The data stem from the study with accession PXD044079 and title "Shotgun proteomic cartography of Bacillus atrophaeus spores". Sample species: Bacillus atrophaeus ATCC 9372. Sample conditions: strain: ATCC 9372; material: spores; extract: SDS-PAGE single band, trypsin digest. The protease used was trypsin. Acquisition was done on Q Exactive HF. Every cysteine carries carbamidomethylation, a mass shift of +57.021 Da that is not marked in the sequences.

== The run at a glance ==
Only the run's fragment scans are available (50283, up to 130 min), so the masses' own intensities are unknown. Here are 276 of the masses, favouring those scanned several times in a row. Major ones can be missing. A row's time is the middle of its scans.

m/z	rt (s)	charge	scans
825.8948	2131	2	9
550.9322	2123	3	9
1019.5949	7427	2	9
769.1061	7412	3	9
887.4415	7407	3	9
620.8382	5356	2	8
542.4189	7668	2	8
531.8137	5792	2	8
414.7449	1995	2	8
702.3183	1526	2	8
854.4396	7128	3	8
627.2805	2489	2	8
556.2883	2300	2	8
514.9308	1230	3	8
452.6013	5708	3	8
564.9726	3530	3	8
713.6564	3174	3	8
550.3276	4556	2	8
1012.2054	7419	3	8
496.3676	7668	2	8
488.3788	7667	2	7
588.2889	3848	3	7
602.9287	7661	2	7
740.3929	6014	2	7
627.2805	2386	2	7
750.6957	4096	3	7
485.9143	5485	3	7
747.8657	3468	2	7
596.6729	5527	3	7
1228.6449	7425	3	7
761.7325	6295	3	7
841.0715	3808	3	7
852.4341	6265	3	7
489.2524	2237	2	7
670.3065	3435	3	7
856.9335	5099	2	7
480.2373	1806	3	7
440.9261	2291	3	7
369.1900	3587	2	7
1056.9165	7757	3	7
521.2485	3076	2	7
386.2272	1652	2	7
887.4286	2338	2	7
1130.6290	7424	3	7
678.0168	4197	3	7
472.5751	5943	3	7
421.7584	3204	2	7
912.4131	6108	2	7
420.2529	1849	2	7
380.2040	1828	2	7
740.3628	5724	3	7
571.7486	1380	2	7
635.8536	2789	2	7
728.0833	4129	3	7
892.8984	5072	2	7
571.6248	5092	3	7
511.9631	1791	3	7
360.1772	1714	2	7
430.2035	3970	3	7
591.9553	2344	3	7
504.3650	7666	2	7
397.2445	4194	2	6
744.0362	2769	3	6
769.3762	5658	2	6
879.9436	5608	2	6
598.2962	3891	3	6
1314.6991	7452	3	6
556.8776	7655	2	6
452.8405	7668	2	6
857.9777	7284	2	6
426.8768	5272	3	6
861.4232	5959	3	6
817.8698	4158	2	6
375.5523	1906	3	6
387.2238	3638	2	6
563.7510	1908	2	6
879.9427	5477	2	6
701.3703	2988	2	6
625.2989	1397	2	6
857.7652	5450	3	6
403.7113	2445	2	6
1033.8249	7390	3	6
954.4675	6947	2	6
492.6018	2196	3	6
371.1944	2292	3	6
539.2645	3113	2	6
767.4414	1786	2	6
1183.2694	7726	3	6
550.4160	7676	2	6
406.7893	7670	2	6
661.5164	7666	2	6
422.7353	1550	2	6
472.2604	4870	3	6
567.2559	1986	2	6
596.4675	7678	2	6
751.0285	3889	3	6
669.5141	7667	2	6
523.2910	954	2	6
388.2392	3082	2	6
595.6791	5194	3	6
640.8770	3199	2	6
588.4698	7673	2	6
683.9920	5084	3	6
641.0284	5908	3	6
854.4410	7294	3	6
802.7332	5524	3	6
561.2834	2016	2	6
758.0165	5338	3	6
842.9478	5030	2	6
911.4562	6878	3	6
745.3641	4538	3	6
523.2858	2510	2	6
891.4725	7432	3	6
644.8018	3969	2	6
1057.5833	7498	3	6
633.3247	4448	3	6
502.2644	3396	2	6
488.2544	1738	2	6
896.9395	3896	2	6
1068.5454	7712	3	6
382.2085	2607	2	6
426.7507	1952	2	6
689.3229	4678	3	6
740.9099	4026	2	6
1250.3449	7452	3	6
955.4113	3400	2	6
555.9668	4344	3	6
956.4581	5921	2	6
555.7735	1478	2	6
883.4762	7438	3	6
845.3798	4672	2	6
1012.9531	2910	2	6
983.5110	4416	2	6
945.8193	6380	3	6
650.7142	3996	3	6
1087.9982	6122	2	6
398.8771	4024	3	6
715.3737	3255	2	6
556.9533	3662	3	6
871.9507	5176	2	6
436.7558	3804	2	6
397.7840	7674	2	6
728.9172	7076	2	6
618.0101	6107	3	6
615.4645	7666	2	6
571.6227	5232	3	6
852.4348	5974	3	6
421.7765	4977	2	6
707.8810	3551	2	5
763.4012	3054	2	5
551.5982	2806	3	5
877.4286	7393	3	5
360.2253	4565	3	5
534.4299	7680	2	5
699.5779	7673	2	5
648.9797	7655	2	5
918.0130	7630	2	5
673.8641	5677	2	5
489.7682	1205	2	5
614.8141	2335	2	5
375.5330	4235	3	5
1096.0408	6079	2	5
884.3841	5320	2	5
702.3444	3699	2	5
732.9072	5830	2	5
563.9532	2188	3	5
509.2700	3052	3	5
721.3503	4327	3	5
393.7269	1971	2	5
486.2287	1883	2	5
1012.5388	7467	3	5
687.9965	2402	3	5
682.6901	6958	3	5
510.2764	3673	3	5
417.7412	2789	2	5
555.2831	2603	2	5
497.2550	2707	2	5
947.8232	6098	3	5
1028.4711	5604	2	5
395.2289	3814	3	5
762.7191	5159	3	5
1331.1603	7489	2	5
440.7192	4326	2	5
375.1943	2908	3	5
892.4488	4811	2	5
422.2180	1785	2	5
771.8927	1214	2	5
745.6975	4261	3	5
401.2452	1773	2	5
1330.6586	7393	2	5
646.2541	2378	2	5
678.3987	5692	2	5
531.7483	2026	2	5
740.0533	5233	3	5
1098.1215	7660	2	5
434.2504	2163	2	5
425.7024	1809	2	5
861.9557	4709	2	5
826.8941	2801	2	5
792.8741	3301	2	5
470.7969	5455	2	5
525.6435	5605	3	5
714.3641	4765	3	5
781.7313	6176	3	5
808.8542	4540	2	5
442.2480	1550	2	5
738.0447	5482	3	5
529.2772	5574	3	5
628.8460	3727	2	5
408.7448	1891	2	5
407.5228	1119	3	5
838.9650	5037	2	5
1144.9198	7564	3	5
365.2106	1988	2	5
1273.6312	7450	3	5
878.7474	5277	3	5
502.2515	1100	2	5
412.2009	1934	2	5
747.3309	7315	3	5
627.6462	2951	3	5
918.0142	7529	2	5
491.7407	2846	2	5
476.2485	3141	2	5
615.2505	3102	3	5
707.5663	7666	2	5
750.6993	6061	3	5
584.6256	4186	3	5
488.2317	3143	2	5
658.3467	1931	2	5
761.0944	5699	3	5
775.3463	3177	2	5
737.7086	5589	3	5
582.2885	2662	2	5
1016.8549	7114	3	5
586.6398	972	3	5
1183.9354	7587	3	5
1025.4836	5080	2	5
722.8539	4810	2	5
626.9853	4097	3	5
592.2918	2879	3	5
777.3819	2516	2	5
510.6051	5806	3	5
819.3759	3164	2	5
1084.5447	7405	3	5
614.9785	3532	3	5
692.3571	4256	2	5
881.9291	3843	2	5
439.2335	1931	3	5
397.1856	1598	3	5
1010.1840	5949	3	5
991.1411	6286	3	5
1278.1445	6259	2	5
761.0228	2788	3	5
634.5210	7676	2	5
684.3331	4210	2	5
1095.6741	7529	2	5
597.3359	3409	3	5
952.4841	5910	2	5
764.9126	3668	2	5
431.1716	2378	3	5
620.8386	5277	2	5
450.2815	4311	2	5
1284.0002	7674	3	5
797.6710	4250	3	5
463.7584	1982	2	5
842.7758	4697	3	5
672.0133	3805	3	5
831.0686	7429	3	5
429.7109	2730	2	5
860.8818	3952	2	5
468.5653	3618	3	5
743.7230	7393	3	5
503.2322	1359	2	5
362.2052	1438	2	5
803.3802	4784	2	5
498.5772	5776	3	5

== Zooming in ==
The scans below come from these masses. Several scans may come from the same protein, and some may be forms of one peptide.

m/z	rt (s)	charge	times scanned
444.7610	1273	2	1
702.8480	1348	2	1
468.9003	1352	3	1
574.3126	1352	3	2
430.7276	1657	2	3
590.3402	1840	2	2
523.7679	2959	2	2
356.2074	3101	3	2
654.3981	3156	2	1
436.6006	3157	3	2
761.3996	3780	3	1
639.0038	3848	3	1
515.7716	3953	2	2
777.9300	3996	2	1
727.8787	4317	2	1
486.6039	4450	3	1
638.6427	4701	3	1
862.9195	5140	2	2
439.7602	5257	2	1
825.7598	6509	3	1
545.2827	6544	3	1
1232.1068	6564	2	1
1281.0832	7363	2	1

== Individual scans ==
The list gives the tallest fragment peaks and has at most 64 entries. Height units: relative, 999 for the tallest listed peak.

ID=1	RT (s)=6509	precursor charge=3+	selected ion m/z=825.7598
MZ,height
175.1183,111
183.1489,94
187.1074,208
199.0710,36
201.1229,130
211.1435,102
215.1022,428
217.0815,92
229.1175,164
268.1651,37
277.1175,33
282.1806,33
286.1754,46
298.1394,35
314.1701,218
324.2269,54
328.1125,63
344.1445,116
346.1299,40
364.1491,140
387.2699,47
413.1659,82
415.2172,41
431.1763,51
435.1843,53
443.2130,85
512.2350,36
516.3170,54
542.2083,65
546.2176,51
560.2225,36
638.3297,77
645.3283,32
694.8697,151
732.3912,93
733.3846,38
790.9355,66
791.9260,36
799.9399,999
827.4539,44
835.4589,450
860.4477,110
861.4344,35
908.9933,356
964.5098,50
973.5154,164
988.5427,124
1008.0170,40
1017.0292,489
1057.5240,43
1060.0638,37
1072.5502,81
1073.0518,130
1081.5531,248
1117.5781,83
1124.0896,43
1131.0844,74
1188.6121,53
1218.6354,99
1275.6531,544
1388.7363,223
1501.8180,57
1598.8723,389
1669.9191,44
Leading candidate: VDVESEFAPIIGTEKQSEELVR
Estimated probability: 99%
From: Stage IV sporulation protein A (BATR1942_09270, A0ABM5LYL6)
Peaks accounted for: 175.1183: y1+, 183.1489: internal PI-CO, 187.1074: a2+, 199.0710: internal ES-H2O, 201.1229: internal VE-CO, 211.1435: internal PI, 215.1022: b2+, 217.0815: internal ES, 229.1175: internal VE, 277.1175: internal EF, 282.1806: internal API, 286.1754: a3+, 314.1701: b3+, 324.2269: internal PII, 344.1445: internal DVE, 364.1491: internal SEF, 387.2699: y3+, 415.2172: a4+, 431.1763: internal DVES, 435.1843: internal SEFA, 443.2130: b4+, 512.2350: b5-H2O+, 516.3170: y4+, 638.3297: y11++, 694.8697: y12++, 732.3912: y6+, 790.9355: y14-H2O++, 799.9399: y14++, 835.4589: y15++, 860.4477: y7+, 908.9933: y16++, 964.5098: y17-H2O++, 973.5154: y17++, 988.5427: y8+, 1008.0170: y18-H2O++, 1017.0292: y18++, 1072.5502: y19-H2O++, 1073.0518: y19-H2O++ isotope, 1081.5531: y19++, 1117.5781: y9+, 1131.0844: y20++, 1218.6354: y10+, 1275.6531: y11+, 1388.7363: y12+, 1501.8180: y13+, 1598.8723: y14+, 1669.9191: y15+

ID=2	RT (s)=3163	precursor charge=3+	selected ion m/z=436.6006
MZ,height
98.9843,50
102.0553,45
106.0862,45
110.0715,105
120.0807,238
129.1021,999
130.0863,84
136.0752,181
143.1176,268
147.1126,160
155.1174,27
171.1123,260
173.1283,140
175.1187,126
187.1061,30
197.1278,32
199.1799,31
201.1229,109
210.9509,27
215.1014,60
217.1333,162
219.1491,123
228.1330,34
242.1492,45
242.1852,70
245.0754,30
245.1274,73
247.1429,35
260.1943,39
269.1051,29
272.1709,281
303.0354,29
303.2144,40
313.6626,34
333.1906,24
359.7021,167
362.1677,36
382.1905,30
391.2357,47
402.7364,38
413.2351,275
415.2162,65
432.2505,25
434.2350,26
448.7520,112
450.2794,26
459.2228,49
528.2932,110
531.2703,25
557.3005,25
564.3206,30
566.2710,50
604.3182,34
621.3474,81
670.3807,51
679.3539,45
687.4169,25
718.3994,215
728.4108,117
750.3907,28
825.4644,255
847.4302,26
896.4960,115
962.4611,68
Leading candidate: LKAVAPSIHMIK
Estimated probability: 99%
From: Stage IV sporulation protein A (BATR1942_09270, A0ABM5LYL6)
Peaks accounted for: 110.0715: Imm-H, 129.1021: y1-H2O+, 130.0863: y1-NH3+, 147.1126: y1+, 242.1492: internal AVA, 242.1852: b2+, 260.1943: y2+, 382.1905: internal IHM, 391.2357: y3+, 413.2351: y7++, 448.7520: y8++, 450.2794: b9-H2O++, 528.2932: y4+, 566.2710: internal PSIHM, 679.3539: internal PSIHMI, 728.4108: y6+, 825.4644: y7+, 896.4960: y8+

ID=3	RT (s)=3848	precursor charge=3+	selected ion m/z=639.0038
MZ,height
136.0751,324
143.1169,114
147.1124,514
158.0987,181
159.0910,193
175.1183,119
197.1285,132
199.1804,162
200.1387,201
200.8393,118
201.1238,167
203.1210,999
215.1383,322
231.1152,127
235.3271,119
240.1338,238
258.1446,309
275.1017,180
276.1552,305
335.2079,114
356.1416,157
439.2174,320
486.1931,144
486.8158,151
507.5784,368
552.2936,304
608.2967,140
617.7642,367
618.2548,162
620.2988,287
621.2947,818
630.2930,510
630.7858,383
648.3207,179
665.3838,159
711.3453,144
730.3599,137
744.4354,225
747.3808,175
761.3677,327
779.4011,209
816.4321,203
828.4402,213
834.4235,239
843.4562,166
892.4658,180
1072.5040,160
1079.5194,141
Leading candidate: MVQKLDKDEYLIYEK
Estimated probability: 99%
From: HTH-type transcriptional regulator MntR (mntR, A0ABN3ZBY2)
Peaks accounted for: 136.0751: Imm-Y, 147.1124: y1+, 203.1210: a2+, 231.1152: b2+, 258.1446: y2-H2O+, 276.1552: y2+, 439.2174: y3+, 552.2936: y4+, 665.3838: y5+, 828.4402: y6+, 834.4235: y13-NH3++, 892.4658: y14++, 1072.5040: y8+

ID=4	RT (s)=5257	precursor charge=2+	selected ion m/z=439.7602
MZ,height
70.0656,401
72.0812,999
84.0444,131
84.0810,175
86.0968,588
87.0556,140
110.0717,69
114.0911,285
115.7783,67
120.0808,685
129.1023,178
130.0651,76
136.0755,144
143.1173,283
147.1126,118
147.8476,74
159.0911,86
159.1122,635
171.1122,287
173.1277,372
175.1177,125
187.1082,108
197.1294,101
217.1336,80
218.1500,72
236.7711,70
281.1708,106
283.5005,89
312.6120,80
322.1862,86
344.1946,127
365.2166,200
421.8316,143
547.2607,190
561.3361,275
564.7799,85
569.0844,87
Leading candidate: VAFPVFAK
Estimated probability: 99%
From: Colanic acid exporter (BATR1942_15695, A0ABN3ZG66)
Peaks accounted for: 70.0656: Imm-P, 72.0812: Imm-V, 84.0810: Imm-K-NH3, 120.0808: Imm-F, 129.1023: y1-H2O+, 143.1173: a2+, 147.1126: y1+, 171.1122: b2+, 197.1294: internal PV, 218.1500: y2+, 281.1708: y5++, 344.1946: internal FPV, 365.2166: y3+, 561.3361: y5+

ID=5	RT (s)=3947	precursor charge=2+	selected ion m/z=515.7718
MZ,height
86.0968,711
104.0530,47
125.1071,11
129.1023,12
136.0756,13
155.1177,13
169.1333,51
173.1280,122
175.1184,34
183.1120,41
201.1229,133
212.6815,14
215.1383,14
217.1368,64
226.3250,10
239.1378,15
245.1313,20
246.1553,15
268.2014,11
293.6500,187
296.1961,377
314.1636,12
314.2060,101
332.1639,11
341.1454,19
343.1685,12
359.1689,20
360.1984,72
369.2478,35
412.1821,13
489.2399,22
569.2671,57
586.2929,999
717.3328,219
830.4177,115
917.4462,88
Leading candidate: LSLMPENAR
Estimated probability: 99%
From: Stage IV sporulation protein A (BATR1942_09270, A0ABM5LYL6)
Peaks accounted for: 86.0968: Imm-L/I, 104.0530: Imm-M, 173.1280: a2+, 175.1184: y1+, 183.1120: b2-H2O+, 201.1229: b2+, 217.1368: internal LM-CO, 245.1313: internal LM, 246.1553: y2+, 293.6500: y5++, 296.1961: b3-H2O+, 314.2060: b3+, 332.1639: internal SLM, 341.1454: internal PEN, 343.1685: y3-NH3+, 359.1689: y6++, 360.1984: y3+, 412.1821: internal PENA, 489.2399: y4+, 569.2671: y5-NH3+, 586.2929: y5+, 717.3328: y6+, 830.4177: y7+, 917.4462: y8+

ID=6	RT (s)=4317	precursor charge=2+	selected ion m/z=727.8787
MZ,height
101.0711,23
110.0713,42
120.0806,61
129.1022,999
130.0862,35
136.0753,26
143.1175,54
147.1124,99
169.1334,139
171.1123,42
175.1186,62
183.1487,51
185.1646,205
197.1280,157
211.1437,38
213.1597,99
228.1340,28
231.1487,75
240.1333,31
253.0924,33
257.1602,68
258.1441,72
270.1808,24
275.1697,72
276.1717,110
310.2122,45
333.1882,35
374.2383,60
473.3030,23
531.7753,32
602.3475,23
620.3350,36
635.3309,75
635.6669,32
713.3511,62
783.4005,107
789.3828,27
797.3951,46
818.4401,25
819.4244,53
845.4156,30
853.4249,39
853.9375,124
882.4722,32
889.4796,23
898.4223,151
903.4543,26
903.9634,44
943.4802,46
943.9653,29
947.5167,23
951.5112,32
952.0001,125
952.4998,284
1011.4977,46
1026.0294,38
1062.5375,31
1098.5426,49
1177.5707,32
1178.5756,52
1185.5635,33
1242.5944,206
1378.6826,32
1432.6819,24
Leading candidate: LVGSSIDYTSVGTR
Estimated probability: 99%
From: Iron-dicitrate ABC transporter (Binding lipoprotein) (BATR1942_01345, A0ABM5LTP1)
Peaks accounted for: 136.0753: Imm-Y, 175.1186: y1+, 185.1646: a2+, 213.1597: b2+, 240.1333: internal VGT-H2O, 258.1441: internal VGT, 270.1808: b3+, 333.1882: y3+, 620.3350: y6+, 783.4005: y7+, 898.4223: y8+, 1011.4977: y9+, 1098.5426: y10+, 1185.5635: y11+, 1242.5944: y12+

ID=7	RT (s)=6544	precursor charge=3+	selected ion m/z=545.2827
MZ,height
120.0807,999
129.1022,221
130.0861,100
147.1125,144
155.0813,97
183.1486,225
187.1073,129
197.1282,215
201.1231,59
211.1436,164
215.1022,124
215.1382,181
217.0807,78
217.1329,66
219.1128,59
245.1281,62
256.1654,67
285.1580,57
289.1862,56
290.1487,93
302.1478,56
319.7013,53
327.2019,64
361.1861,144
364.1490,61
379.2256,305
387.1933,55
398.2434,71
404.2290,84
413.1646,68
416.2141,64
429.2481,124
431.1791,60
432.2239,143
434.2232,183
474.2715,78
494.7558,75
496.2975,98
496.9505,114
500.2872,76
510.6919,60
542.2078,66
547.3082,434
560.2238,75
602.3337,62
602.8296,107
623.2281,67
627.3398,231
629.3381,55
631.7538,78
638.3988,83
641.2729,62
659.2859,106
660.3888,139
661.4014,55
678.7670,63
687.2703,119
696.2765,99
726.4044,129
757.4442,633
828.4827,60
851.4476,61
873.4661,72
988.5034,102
Against scan 1, the neutral mass is about 841.43 Da lighter. The peaks in common include that scan's b2+. Moved by the same mass: scan 1's y8+ to 147.1125 (y1+ here), y11+ to 434.2232 (y4+ here), y12+ to 547.3082 (y5+ here), y13+ to 660.3888 (y6+ here), y14+ to 757.4442 (y7+ here).
Leading candidate: VDVESEFAPIIGTEK
Estimated probability: 99%
From: Stage IV sporulation protein A (BATR1942_09270, A0ABM5LYL6)
Peaks accounted for: 120.0807: Imm-F, 129.1022: y1-H2O+, 130.0861: y1-NH3+, 147.1125: y1+, 183.1486: internal PI-CO, 187.1073: a2+, 211.1436: internal PI, 215.1022: b2+, 217.0807: internal ES, 219.1128: internal FA, 364.1490: internal SEF, 379.2256: y7++, 416.2141: y4-H2O+, 429.2481: internal FAPI, 431.1791: internal DVES, 434.2232: y4+, 547.3082: y5+, 641.2729: b6-H2O+, 659.2859: b6+, 660.3888: y6+, 757.4442: y7+, 828.4827: y8+

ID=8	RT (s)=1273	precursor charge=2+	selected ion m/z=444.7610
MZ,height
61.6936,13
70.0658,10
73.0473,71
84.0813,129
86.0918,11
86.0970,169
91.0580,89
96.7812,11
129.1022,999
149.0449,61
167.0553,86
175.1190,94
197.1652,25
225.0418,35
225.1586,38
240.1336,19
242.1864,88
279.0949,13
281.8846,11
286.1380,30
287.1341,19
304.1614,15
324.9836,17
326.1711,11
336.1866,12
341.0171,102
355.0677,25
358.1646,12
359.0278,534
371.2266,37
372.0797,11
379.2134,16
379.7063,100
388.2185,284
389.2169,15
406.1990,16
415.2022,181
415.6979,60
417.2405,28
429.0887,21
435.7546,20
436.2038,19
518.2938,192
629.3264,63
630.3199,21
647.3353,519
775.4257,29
Leading candidate: LKETLER
Estimated probability: 99%
From: Stage IV sporulation protein A (BATR1942_09270, A0ABM5LYL6)
Peaks accounted for: 84.0813: Imm-K-NH3, 86.0970: Imm-L/I, 175.1190: y1+, 225.1586: b2-NH3+, 242.1864: b2+, 287.1341: y2-NH3+, 304.1614: y2+, 371.2266: b3+, 379.2134: y6-H2O++, 379.7063: y6-NH3++, 388.2185: y6++, 417.2405: y3+, 435.7546: precursor-H2O++, 518.2938: y4+, 629.3264: y5-H2O+, 647.3353: y5+, 775.4257: y6+

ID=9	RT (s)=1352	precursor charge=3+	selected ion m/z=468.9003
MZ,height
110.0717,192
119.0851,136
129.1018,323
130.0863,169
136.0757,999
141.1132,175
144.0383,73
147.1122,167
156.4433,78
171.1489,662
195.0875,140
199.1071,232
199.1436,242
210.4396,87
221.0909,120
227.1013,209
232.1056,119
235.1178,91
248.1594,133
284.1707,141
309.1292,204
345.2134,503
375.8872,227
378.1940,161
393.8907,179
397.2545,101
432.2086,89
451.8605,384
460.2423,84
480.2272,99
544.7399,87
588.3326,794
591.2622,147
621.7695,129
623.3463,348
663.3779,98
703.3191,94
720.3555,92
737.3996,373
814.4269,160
Leading candidate: GHNPGQPEPLSGSK
Estimated probability: 99%
From: Small, acid-soluble spore protein P (sspP, A0ABM5LX24)
Peaks accounted for: 110.0717: Imm-H, 129.1018: y1-H2O+, 130.0863: y1-NH3+, 147.1122: y1+, 195.0875: b2+, 232.1056: b5++, 309.1292: b3+, 378.1940: y4+, 588.3326: y6+, 591.2622: b6+, 814.4269: y8+

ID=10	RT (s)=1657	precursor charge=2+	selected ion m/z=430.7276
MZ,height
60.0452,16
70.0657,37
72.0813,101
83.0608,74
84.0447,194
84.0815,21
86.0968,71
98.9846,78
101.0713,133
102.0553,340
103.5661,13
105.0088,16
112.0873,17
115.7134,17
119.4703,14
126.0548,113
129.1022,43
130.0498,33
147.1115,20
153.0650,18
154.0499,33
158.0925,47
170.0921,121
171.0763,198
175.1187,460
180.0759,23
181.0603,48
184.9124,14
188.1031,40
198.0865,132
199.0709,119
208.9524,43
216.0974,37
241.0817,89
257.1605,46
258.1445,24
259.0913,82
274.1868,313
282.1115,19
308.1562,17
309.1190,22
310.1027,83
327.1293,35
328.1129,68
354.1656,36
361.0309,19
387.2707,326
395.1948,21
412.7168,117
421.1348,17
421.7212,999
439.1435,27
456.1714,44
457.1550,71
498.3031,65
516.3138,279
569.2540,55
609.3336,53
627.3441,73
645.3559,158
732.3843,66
Relative to scan 1, the neutral mass is about 1614.82 Da lighter. Recurring here: that scan's y1+, y3+, y4+ and y6+.
Leading candidate: QSEELVR
Estimated probability: 99%
From: Stage IV sporulation protein A (BATR1942_09270, A0ABM5LYL6)
Peaks accounted for: 60.0452: Imm-S, 72.0813: Imm-V, 84.0447: Imm-E-H2O, 86.0968: Imm-L/I, 101.0713: a1+, 102.0553: Imm-E, 112.0873: Imm-R-NH3, 158.0925: y1-NH3+, 175.1187: y1+, 188.1031: a2+, 198.0865: b2-H2O+, 199.0709: b2-NH3+, 216.0974: b2+, 241.0817: internal EE-H2O, 257.1605: y2-NH3+, 259.0913: internal EE, 274.1868: y2+, 327.1293: b3-H2O+, 328.1129: b3-NH3+, 387.2707: y3+, 421.7212: precursor-H2O++, 456.1714: b4-H2O+, 457.1550: b4-NH3+, 498.3031: y4-H2O+, 516.3138: y4+, 569.2540: b5-H2O+, 627.3441: y5-H2O+, 645.3559: y5+, 732.3843: y6+

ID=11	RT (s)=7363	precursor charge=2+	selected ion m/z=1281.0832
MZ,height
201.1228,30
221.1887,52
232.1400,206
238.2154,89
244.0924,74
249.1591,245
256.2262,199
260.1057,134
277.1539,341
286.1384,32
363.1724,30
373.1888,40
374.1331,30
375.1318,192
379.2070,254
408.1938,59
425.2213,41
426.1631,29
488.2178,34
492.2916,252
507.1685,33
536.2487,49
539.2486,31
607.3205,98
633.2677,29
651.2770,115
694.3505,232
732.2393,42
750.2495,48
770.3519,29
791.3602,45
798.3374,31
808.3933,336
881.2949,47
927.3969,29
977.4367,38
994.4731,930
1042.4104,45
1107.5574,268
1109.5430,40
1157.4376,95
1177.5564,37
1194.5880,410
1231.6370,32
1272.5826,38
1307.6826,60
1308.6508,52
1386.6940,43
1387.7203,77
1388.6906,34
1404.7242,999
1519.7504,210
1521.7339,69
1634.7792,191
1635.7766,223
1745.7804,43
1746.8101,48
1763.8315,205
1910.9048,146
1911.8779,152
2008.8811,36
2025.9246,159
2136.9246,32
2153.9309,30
Leading candidate: YLMQDFEDDPLSIWNSDIFGR
Estimated probability: 99%
From: Stage IV sporulation protein A (BATR1942_09270, A0ABM5LYL6)
Peaks accounted for: 201.1228: internal LS, 232.1400: y2+, 244.0924: internal QD, 249.1591: a2+, 260.1057: internal MQ, 277.1539: b2+, 373.1888: internal LMQ, 375.1318: internal MQD, 379.2070: y3+, 408.1938: b3+, 488.2178: internal LMQD, 492.2916: y4+, 507.1685: internal DFED, 536.2487: b4+, 607.3205: y5+, 633.2677: b5-H2O+, 651.2770: b5+, 694.3505: y6+, 770.3519: a6+, 791.3602: y7-NH3+, 798.3374: b6+, 808.3933: y7+, 927.3969: b7+, 977.4367: y8-NH3+, 994.4731: y8+, 1042.4104: b8+, 1107.5574: y9+, 1157.4376: b9+, 1177.5564: y10-NH3+, 1194.5880: y10+, 1272.5826: precursor-NH3++, 1307.6826: y11+, 1386.6940: y12-H2O+, 1404.7242: y12+, 1519.7504: y13+, 1634.7792: y14+, 1635.7766: y14+ isotope, 1746.8101: y15-NH3+, 1763.8315: y15+, 1910.9048: y16+, 2008.8811: y17-NH3+, 2025.9246: y17+, 2136.9246: y18-NH3+

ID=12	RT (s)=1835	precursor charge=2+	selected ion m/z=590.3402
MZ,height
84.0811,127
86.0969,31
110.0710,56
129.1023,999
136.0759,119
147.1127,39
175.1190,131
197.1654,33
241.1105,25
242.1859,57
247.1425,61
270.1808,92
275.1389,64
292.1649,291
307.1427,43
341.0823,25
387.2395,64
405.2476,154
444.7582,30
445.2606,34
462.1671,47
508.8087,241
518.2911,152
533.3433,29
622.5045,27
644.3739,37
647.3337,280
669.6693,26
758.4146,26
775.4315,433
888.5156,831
Compared with scan 8, the neutral mass is about 291.16 Da heavier. Shared peaks include scan 8's y1+, y4+, y5+ and y6+. Moved by the same mass: that scan's b2+ to 533.3433 (b4+ here).
Leading candidate: YKLKETLER
Estimated probability: 99%
From: Stage IV sporulation protein A (BATR1942_09270, A0ABM5LYL6)
Peaks accounted for: 84.0811: Imm-K-NH3, 86.0969: Imm-L/I, 136.0759: Imm-Y, 175.1190: y1+, 242.1859: internal KL, 275.1389: b2-NH3+, 292.1649: b2+, 387.2395: b3-H2O+, 405.2476: b3+, 444.7582: y7++, 445.2606: y7++ isotope, 508.8087: y8++, 518.2911: y4+, 533.3433: b4+, 644.3739: b5-H2O+, 647.3337: y5+, 758.4146: y6-NH3+, 775.4315: y6+, 888.5156: y7+

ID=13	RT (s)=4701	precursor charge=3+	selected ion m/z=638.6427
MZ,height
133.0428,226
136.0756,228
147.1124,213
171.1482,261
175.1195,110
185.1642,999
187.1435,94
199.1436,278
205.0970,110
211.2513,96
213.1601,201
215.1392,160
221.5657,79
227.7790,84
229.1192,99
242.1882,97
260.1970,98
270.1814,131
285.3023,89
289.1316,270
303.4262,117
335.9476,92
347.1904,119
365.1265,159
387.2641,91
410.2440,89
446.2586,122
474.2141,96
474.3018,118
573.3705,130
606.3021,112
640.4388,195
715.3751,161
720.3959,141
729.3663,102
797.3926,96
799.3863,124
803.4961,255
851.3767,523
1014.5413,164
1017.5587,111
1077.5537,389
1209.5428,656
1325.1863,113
Leading candidate: VIGFCKPEQMYDVAEK
Estimated probability: 90%
From: Sulfite reductase [NADPH] hemoprotein beta-component (cysI, A0ABM5M115)
Peaks accounted for: 133.0428: Imm-C(cam), 136.0756: Imm-Y, 147.1124: y1+, 185.1642: a2+, 205.0970: internal GF, 213.1601: b2+, 242.1882: a3+, 270.1814: b3+, 289.1316: internal CK, 347.1904: y3+, 365.1265: internal GFC, 446.2586: y4+, 851.3767: y14++, 1209.5428: y10+

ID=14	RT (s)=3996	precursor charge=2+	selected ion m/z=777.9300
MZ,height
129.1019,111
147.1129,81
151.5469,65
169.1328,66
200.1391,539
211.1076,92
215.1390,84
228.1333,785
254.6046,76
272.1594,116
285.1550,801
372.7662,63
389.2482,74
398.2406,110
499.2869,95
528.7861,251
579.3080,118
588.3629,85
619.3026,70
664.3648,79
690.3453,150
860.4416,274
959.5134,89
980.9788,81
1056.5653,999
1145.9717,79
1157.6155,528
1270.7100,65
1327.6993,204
Leading candidate: NLGITPVGIADDNKK
Estimated probability: 99%
From: Iron-dicitrate ABC transporter (Binding lipoprotein) (BATR1942_01345, A0ABM5LTP1)
Peaks accounted for: 129.1019: y1-H2O+, 147.1129: y1+, 200.1391: a2+, 211.1076: b2-NH3+, 215.1390: internal IT, 228.1333: b2+, 272.1594: internal GIT, 285.1550: b3+, 389.2482: y3+, 398.2406: b4+, 499.2869: b5+, 528.7861: y10++, 579.3080: y11++, 619.3026: y5+, 664.3648: y13++, 690.3453: y6+, 860.4416: y8+, 959.5134: y9+, 1056.5653: y10+, 1157.6155: y11+, 1270.7100: y12+, 1327.6993: y13+

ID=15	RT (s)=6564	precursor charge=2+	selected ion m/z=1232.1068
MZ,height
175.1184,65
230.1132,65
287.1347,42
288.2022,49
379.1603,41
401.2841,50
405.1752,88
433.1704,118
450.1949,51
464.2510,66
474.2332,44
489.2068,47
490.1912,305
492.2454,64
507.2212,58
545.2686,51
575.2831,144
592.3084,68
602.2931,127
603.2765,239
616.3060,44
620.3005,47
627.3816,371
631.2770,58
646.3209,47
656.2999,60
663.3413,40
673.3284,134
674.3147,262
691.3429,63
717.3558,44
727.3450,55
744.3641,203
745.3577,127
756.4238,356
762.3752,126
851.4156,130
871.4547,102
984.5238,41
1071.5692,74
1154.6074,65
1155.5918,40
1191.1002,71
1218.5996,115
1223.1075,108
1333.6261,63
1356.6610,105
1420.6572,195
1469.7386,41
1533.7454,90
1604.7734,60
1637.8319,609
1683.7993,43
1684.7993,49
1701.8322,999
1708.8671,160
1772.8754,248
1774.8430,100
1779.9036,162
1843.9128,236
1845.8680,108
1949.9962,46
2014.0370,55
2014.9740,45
Leading candidate: QTGYGIAAPALSDM[Oxidation]SLDEPEIIR
Estimated probability: 99%
From: Stage IV sporulation protein A (BATR1942_09270, A0ABM5LYL6)
Peaks accounted for: 175.1184: y1+, 230.1132: b2+, 287.1347: b3+, 288.2022: y2+, 379.1603: internal TGYG, 401.2841: y3+, 433.1704: b4-NH3+, 450.1949: b4+, 489.2068: b5-H2O+, 490.1912: b5-NH3+, 507.2212: b5+, 592.3084: a6+, 602.2931: b6-H2O+, 603.2765: b6-NH3+, 620.3005: b6+, 627.3816: y5+, 631.2770: internal PALSDM[Oxidation], 663.3413: a7+, 673.3284: b7-H2O+, 674.3147: b7-NH3+, 691.3429: b7+, 744.3641: b8-H2O+, 745.3577: b8-NH3+, 756.4238: y6+, 762.3752: b8+, 851.4156: y15++, 871.4547: y7+, 984.5238: y8+, 1071.5692: y9+, 1154.6074: y10-CH4SO+, 1218.5996: y10+, 1223.1075: precursor-H2O++, 1333.6261: y11+, 1356.6610: y12-CH4SO+, 1420.6572: y12+, 1469.7386: y13-CH4SO+, 1533.7454: y13+, 1604.7734: y14+, 1637.8319: y15-CH4SO+, 1683.7993: y15-H2O+, 1684.7993: y15-NH3+, 1701.8322: y15+, 1708.8671: y16-CH4SO+, 1772.8754: y16+, 1779.9036: y17-CH4SO+, 1843.9128: y17+, 2014.0370: y19+

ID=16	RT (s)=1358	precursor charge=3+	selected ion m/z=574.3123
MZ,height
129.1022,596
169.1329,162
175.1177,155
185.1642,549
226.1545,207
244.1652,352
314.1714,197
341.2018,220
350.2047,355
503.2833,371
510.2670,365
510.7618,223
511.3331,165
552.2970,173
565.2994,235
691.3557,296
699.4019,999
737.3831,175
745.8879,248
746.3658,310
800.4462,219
Leading candidate: VIQHEEGKTPVTGTPK
Estimated probability: 90%
From: Iron-dicitrate ABC transporter (Binding lipoprotein) (BATR1942_01345, A0ABM5LTP1)
Peaks accounted for: 129.1022: y1-H2O+, 185.1642: a2+, 226.1545: y2-H2O+, 244.1652: y2+, 341.2018: y7-H2O++, 350.2047: y7++, 503.2833: y5+, 699.4019: y7+, 745.8879: y14-H2O++, 800.4462: y8+

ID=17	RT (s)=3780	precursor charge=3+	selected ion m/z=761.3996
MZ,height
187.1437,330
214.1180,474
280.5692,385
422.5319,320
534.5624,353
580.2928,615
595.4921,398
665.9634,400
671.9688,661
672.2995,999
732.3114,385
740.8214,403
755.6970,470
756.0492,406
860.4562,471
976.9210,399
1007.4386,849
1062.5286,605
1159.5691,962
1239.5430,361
Leading candidate: VNNILKAPEGSPSDVEDIKEK
Estimated probability: 60%
From: Sulfite reductase [NADPH] hemoprotein beta-component (cysI, A0ABM5M115), if the peptide is right
Peaks accounted for: 214.1180: b2+, 580.2928: y10++, 860.4562: y7+, 1062.5286: y9+, 1159.5691: y10+

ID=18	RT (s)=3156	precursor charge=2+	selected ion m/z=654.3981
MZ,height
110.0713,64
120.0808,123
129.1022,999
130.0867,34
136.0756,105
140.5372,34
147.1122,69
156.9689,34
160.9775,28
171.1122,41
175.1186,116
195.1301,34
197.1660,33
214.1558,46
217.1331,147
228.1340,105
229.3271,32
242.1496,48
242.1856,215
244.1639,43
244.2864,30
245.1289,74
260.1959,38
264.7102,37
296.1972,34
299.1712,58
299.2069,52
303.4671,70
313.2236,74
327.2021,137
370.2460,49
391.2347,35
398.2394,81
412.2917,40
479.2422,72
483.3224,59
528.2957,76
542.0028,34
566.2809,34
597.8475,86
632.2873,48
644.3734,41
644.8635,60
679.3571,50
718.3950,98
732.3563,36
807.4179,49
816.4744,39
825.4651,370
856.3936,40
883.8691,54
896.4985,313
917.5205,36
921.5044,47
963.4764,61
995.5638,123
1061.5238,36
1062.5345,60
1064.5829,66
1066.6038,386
Same neutral mass as scan 2, at another charge and at about the same time. Shared peaks include that scan's b2+, y1+, y2+, y3+, y4+, y7+ and y8+.
Leading candidate: LKAVAPSIHMIK
Estimated probability: 99%
From: Stage IV sporulation protein A (BATR1942_09270, A0ABM5LYL6)
Peaks accounted for: 110.0713: Imm-H, 129.1022: y1-H2O+, 130.0867: y1-NH3+, 147.1122: y1+, 242.1496: internal AVA, 242.1856: b2+, 260.1959: y2+, 296.1972: b3-NH3+, 299.2069: internal KAV, 313.2236: b3+, 370.2460: internal KAVA, 391.2347: y3+, 412.2917: b4+, 483.3224: b5+, 528.2957: y4+, 597.8475: y11++, 679.3571: internal PSIHMI, 825.4651: y7+, 896.4985: y8+, 995.5638: y9+, 1066.6038: y10+

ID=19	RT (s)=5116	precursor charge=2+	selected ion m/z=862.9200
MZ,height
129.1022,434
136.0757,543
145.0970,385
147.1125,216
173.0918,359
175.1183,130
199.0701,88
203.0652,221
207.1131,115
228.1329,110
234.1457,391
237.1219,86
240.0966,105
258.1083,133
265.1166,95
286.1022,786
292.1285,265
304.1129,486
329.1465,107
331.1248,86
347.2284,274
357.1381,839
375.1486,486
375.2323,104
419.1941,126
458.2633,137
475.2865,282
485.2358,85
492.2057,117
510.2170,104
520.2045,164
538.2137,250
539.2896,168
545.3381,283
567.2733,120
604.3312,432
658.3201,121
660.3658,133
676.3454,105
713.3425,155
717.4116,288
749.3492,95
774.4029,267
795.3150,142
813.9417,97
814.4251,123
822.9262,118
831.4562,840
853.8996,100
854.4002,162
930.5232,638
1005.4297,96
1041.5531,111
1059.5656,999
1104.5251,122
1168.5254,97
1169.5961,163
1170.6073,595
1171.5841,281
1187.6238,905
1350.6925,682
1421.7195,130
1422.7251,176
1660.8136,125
Leading candidate: SDTAYQEVNLEQLSK
Estimated probability: 99%
From: Iron-dicitrate ABC transporter (Binding lipoprotein) (BATR1942_01345, A0ABM5LTP1)
Peaks accounted for: 129.1022: y1-H2O+, 136.0757: Imm-Y, 145.0970: internal TA-CO, 147.1125: y1+, 173.0918: internal TA, 203.0652: b2+, 228.1329: internal NL, 234.1457: y2+, 240.0966: internal QE-H2O, 258.1083: internal QE, 286.1022: b3-H2O+, 292.1285: internal YQ, 304.1129: b3+, 347.2284: y3+, 357.1381: b4-H2O+, 375.1486: b4+, 458.2633: y4-NH3+, 475.2865: y4+, 485.2358: internal NLEQ, 492.2057: internal AYQE, 510.2170: a5+, 520.2045: b5-H2O+, 538.2137: b5+, 604.3312: y5+, 717.4116: y6+, 795.3150: b7+, 814.4251: y7-NH3+, 831.4562: y7+, 854.4002: precursor-NH3++, 930.5232: y8+, 1041.5531: y9-H2O+, 1059.5656: y9+, 1170.6073: y10-NH3+, 1187.6238: y10+, 1350.6925: y11+, 1421.7195: y12+, 1422.7251: y12+ isotope

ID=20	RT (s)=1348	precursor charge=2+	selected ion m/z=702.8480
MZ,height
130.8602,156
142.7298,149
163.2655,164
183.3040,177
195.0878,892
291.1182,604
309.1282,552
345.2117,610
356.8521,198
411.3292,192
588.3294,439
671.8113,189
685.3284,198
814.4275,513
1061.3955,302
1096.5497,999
The same neutral mass as scan 9, in a different charge state and at about the same time. Recurring here: scan 9's b2+, b3+, y6+ and y8+.
Leading candidate: GHNPGQPEPLSGSK
Estimated probability: 90%
From: Small, acid-soluble spore protein P (sspP, A0ABM5LX24)
Peaks accounted for: 195.0878: b2+, 291.1182: b3-H2O+, 309.1282: b3+, 588.3294: y6+, 814.4275: y8+, 1096.5497: y11+

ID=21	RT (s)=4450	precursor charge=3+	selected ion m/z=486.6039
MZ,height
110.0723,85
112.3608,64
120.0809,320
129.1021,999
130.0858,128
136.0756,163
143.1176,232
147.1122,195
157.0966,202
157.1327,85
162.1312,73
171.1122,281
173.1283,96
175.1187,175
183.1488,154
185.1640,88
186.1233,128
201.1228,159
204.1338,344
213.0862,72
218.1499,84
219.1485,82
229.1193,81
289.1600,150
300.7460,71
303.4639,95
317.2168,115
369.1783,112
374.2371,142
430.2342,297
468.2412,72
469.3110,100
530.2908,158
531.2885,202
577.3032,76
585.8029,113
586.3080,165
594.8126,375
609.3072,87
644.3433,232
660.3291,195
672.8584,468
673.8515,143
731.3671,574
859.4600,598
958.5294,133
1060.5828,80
Leading candidate: LGVETVKAELENR
Estimated probability: 99%
From: Sulfite reductase [NADPH] hemoprotein beta-component (cysI, A0ABM5M115)
Peaks accounted for: 129.1021: internal GV-CO, 143.1176: a2+, 157.0966: internal GV, 171.1122: b2+, 173.1283: internal TV-CO, 175.1187: y1+, 201.1228: internal TV, 229.1193: internal VE, 289.1600: y2+, 430.2342: y7++, 530.2908: y9++, 531.2885: y4+, 585.8029: y10-H2O++, 594.8126: y10++, 644.3433: y11++, 660.3291: y5+, 672.8584: y12++, 731.3671: y6+, 859.4600: y7+, 958.5294: y8+

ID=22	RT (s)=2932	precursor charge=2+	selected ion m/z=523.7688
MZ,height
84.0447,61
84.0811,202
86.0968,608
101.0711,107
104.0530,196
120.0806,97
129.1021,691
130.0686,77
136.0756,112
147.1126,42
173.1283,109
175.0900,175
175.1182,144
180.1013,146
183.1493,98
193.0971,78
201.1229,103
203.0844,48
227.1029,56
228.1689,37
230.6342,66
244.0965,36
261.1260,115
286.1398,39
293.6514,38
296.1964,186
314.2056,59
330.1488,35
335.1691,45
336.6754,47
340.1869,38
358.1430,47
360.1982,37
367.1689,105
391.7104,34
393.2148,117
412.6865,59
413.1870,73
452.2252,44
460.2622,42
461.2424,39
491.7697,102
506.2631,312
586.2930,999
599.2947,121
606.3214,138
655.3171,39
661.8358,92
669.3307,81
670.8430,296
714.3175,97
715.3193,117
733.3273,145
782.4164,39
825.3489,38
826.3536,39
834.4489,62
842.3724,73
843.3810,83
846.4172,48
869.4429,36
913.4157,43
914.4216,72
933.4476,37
Against scan 5, this peptide measures about 15.99 Da heavier. Recurring here: that scan's b2+, b3+, y1+, y3+, y5+ and y5++. Moved by the same mass, divided by the ion's charge: that scan's y6+ to 733.3273, y6++ to 367.1689, y7+ to 846.4172, y8+ to 933.4476.
Leading candidate: LSLM[Oxidation]PENAR
Estimated probability: 99%
From: Stage IV sporulation protein A (BATR1942_09270, A0ABM5LYL6)
Peaks accounted for: 84.0447: Imm-E-H2O, 86.0968: Imm-L/I, 104.0530: Imm-M, 173.1283: a2+, 175.1182: y1+, 201.1229: b2+, 227.1029: internal PE, 261.1260: internal LM[Oxidation], 293.6514: y5++, 296.1964: b3-H2O+, 314.2056: b3+, 335.1691: y6-CH4SO++, 360.1982: y3+, 367.1689: y6++, 461.2424: b4+, 491.7697: precursor-CH4SO++, 586.2930: y5+, 669.3307: b6-H2O+, 715.3193: y6-H2O+, 733.3273: y6+, 782.4164: y7-CH4SO+, 846.4172: y7+, 869.4429: y8-CH4SO+, 933.4476: y8+
Probably co-isolated: MAQDFNYR [z=2] - 203.0844: b2+, 452.2252: y3+, 599.2947: y4+, 714.3175: y5+, 842.3724: y6+, 913.4157: y7+

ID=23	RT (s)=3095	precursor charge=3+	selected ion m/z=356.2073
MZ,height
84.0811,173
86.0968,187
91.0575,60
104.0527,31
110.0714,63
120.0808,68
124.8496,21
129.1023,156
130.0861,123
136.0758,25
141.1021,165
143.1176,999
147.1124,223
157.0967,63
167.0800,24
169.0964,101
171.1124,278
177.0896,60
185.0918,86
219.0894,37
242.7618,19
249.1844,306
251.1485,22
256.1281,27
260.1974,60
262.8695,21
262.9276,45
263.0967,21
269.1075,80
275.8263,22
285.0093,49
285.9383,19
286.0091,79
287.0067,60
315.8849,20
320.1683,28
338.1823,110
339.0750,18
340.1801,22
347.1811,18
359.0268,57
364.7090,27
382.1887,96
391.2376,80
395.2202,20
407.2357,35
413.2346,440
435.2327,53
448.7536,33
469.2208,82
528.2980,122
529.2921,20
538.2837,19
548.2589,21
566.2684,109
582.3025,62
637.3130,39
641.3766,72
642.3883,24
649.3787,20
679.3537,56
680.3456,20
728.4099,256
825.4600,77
Compared with scan 2, the neutral mass is about 241.18 Da lighter. Recurring here: that scan's y1+, y2+, y3+, y4+, y6+, y7+, y7++ and y8++.
Leading candidate: AVAPSIHMIK
Estimated probability: 99%
From: Stage IV sporulation protein A (BATR1942_09270, A0ABM5LYL6)
Peaks accounted for: 84.0811: Imm-K-NH3, 86.0968: Imm-L/I, 104.0527: Imm-M, 110.0714: Imm-H, 129.1023: y1-H2O+, 130.0861: y1-NH3+, 141.1021: internal AP-CO, 143.1176: a2+, 147.1124: y1+, 157.0967: internal PS-CO, 167.0800: internal PS-H2O, 169.0964: internal AP, 171.1124: b2+, 185.0918: internal PS, 251.1485: internal IH, 256.1281: internal APS, 260.1974: y2+, 269.1075: internal HM, 275.8263: y7+++, 320.1683: internal SIH-H2O, 338.1823: internal SIH, 364.7090: y6++, 382.1887: internal IHM, 391.2376: y3+, 413.2346: y7++, 435.2327: internal PSIH, 448.7536: y8++, 469.2208: internal SIHM, 528.2980: y4+, 641.3766: y5+, 679.3537: internal PSIHMI, 728.4099: y6+, 825.4600: y7+

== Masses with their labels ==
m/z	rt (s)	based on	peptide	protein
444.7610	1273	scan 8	LKETLER	Stage IV sporulation protein A (A0ABM5LYL6)
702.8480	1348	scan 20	GHNPGQPEPLSGSK	sspP
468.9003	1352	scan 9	GHNPGQPEPLSGSK	sspP
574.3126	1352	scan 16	VIQHEEGKTPVTGTPK	Iron-dicitrate ABC transporter (Binding lipoprotein) (A0ABM5LTP1)
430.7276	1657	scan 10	QSEELVR	Stage IV sporulation protein A (A0ABM5LYL6)
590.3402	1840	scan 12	YKLKETLER	Stage IV sporulation protein A (A0ABM5LYL6)
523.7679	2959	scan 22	LSLM[Oxidation]PENAR	Stage IV sporulation protein A (A0ABM5LYL6)
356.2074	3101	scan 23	AVAPSIHMIK	Stage IV sporulation protein A (A0ABM5LYL6)
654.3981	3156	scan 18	LKAVAPSIHMIK	Stage IV sporulation protein A (A0ABM5LYL6)
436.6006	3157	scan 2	LKAVAPSIHMIK	Stage IV sporulation protein A (A0ABM5LYL6)
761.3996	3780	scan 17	VNNILKAPEGSPSDVEDIKEK (uncertain)	cysI, if the peptide is right
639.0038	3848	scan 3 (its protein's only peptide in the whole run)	MVQKLDKDEYLIYEK	mntR (rests on one peptide)
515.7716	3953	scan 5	LSLMPENAR	Stage IV sporulation protein A (A0ABM5LYL6)
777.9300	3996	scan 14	NLGITPVGIADDNKK	Iron-dicitrate ABC transporter (Binding lipoprotein) (A0ABM5LTP1)
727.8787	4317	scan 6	LVGSSIDYTSVGTR	Iron-dicitrate ABC transporter (Binding lipoprotein) (A0ABM5LTP1)
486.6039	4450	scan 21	LGVETVKAELENR	cysI
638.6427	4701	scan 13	VIGFCKPEQMYDVAEK	cysI
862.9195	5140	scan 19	SDTAYQEVNLEQLSK	Iron-dicitrate ABC transporter (Binding lipoprotein) (A0ABM5LTP1)
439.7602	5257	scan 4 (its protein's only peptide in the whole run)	VAFPVFAK	Colanic acid exporter (A0ABN3ZG66) (rests on one peptide)
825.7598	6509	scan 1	VDVESEFAPIIGTEKQSEELVR	Stage IV sporulation protein A (A0ABM5LYL6)
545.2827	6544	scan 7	VDVESEFAPIIGTEK	Stage IV sporulation protein A (A0ABM5LYL6)
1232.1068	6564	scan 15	QTGYGIAAPALSDM[Oxidation]SLDEPEIIR	Stage IV sporulation protein A (A0ABM5LYL6)
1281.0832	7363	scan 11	YLMQDFEDDPLSIWNSDIFGR	Stage IV sporulation protein A (A0ABM5LYL6)

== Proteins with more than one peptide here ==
- Scans 1, 2, 5, 7, 8, 10, 11, 12, 15, 18, 22 and 23: 10 peptides of Stage IV sporulation protein A (BATR1942_09270, A0ABM5LYL6). These scans cover residues 362-384, 393-447 and 461-478 of its 492 residues.
- Scans 6, 14, 16 and 19: 4 peptides of Iron-dicitrate ABC transporter (Binding lipoprotein) (BATR1942_01345, A0ABM5LTP1). These scans cover residues 46-61, 76-90, 96-109 and 235-249 of its 317 residues.
- Scans 13 and 21: 2 peptides of Sulfite reductase [NADPH] hemoprotein beta-component (cysI, A0ABM5M115). These scans cover residues 274-289 and 315-327 of its 573 residues. Scan 17 may belong here too.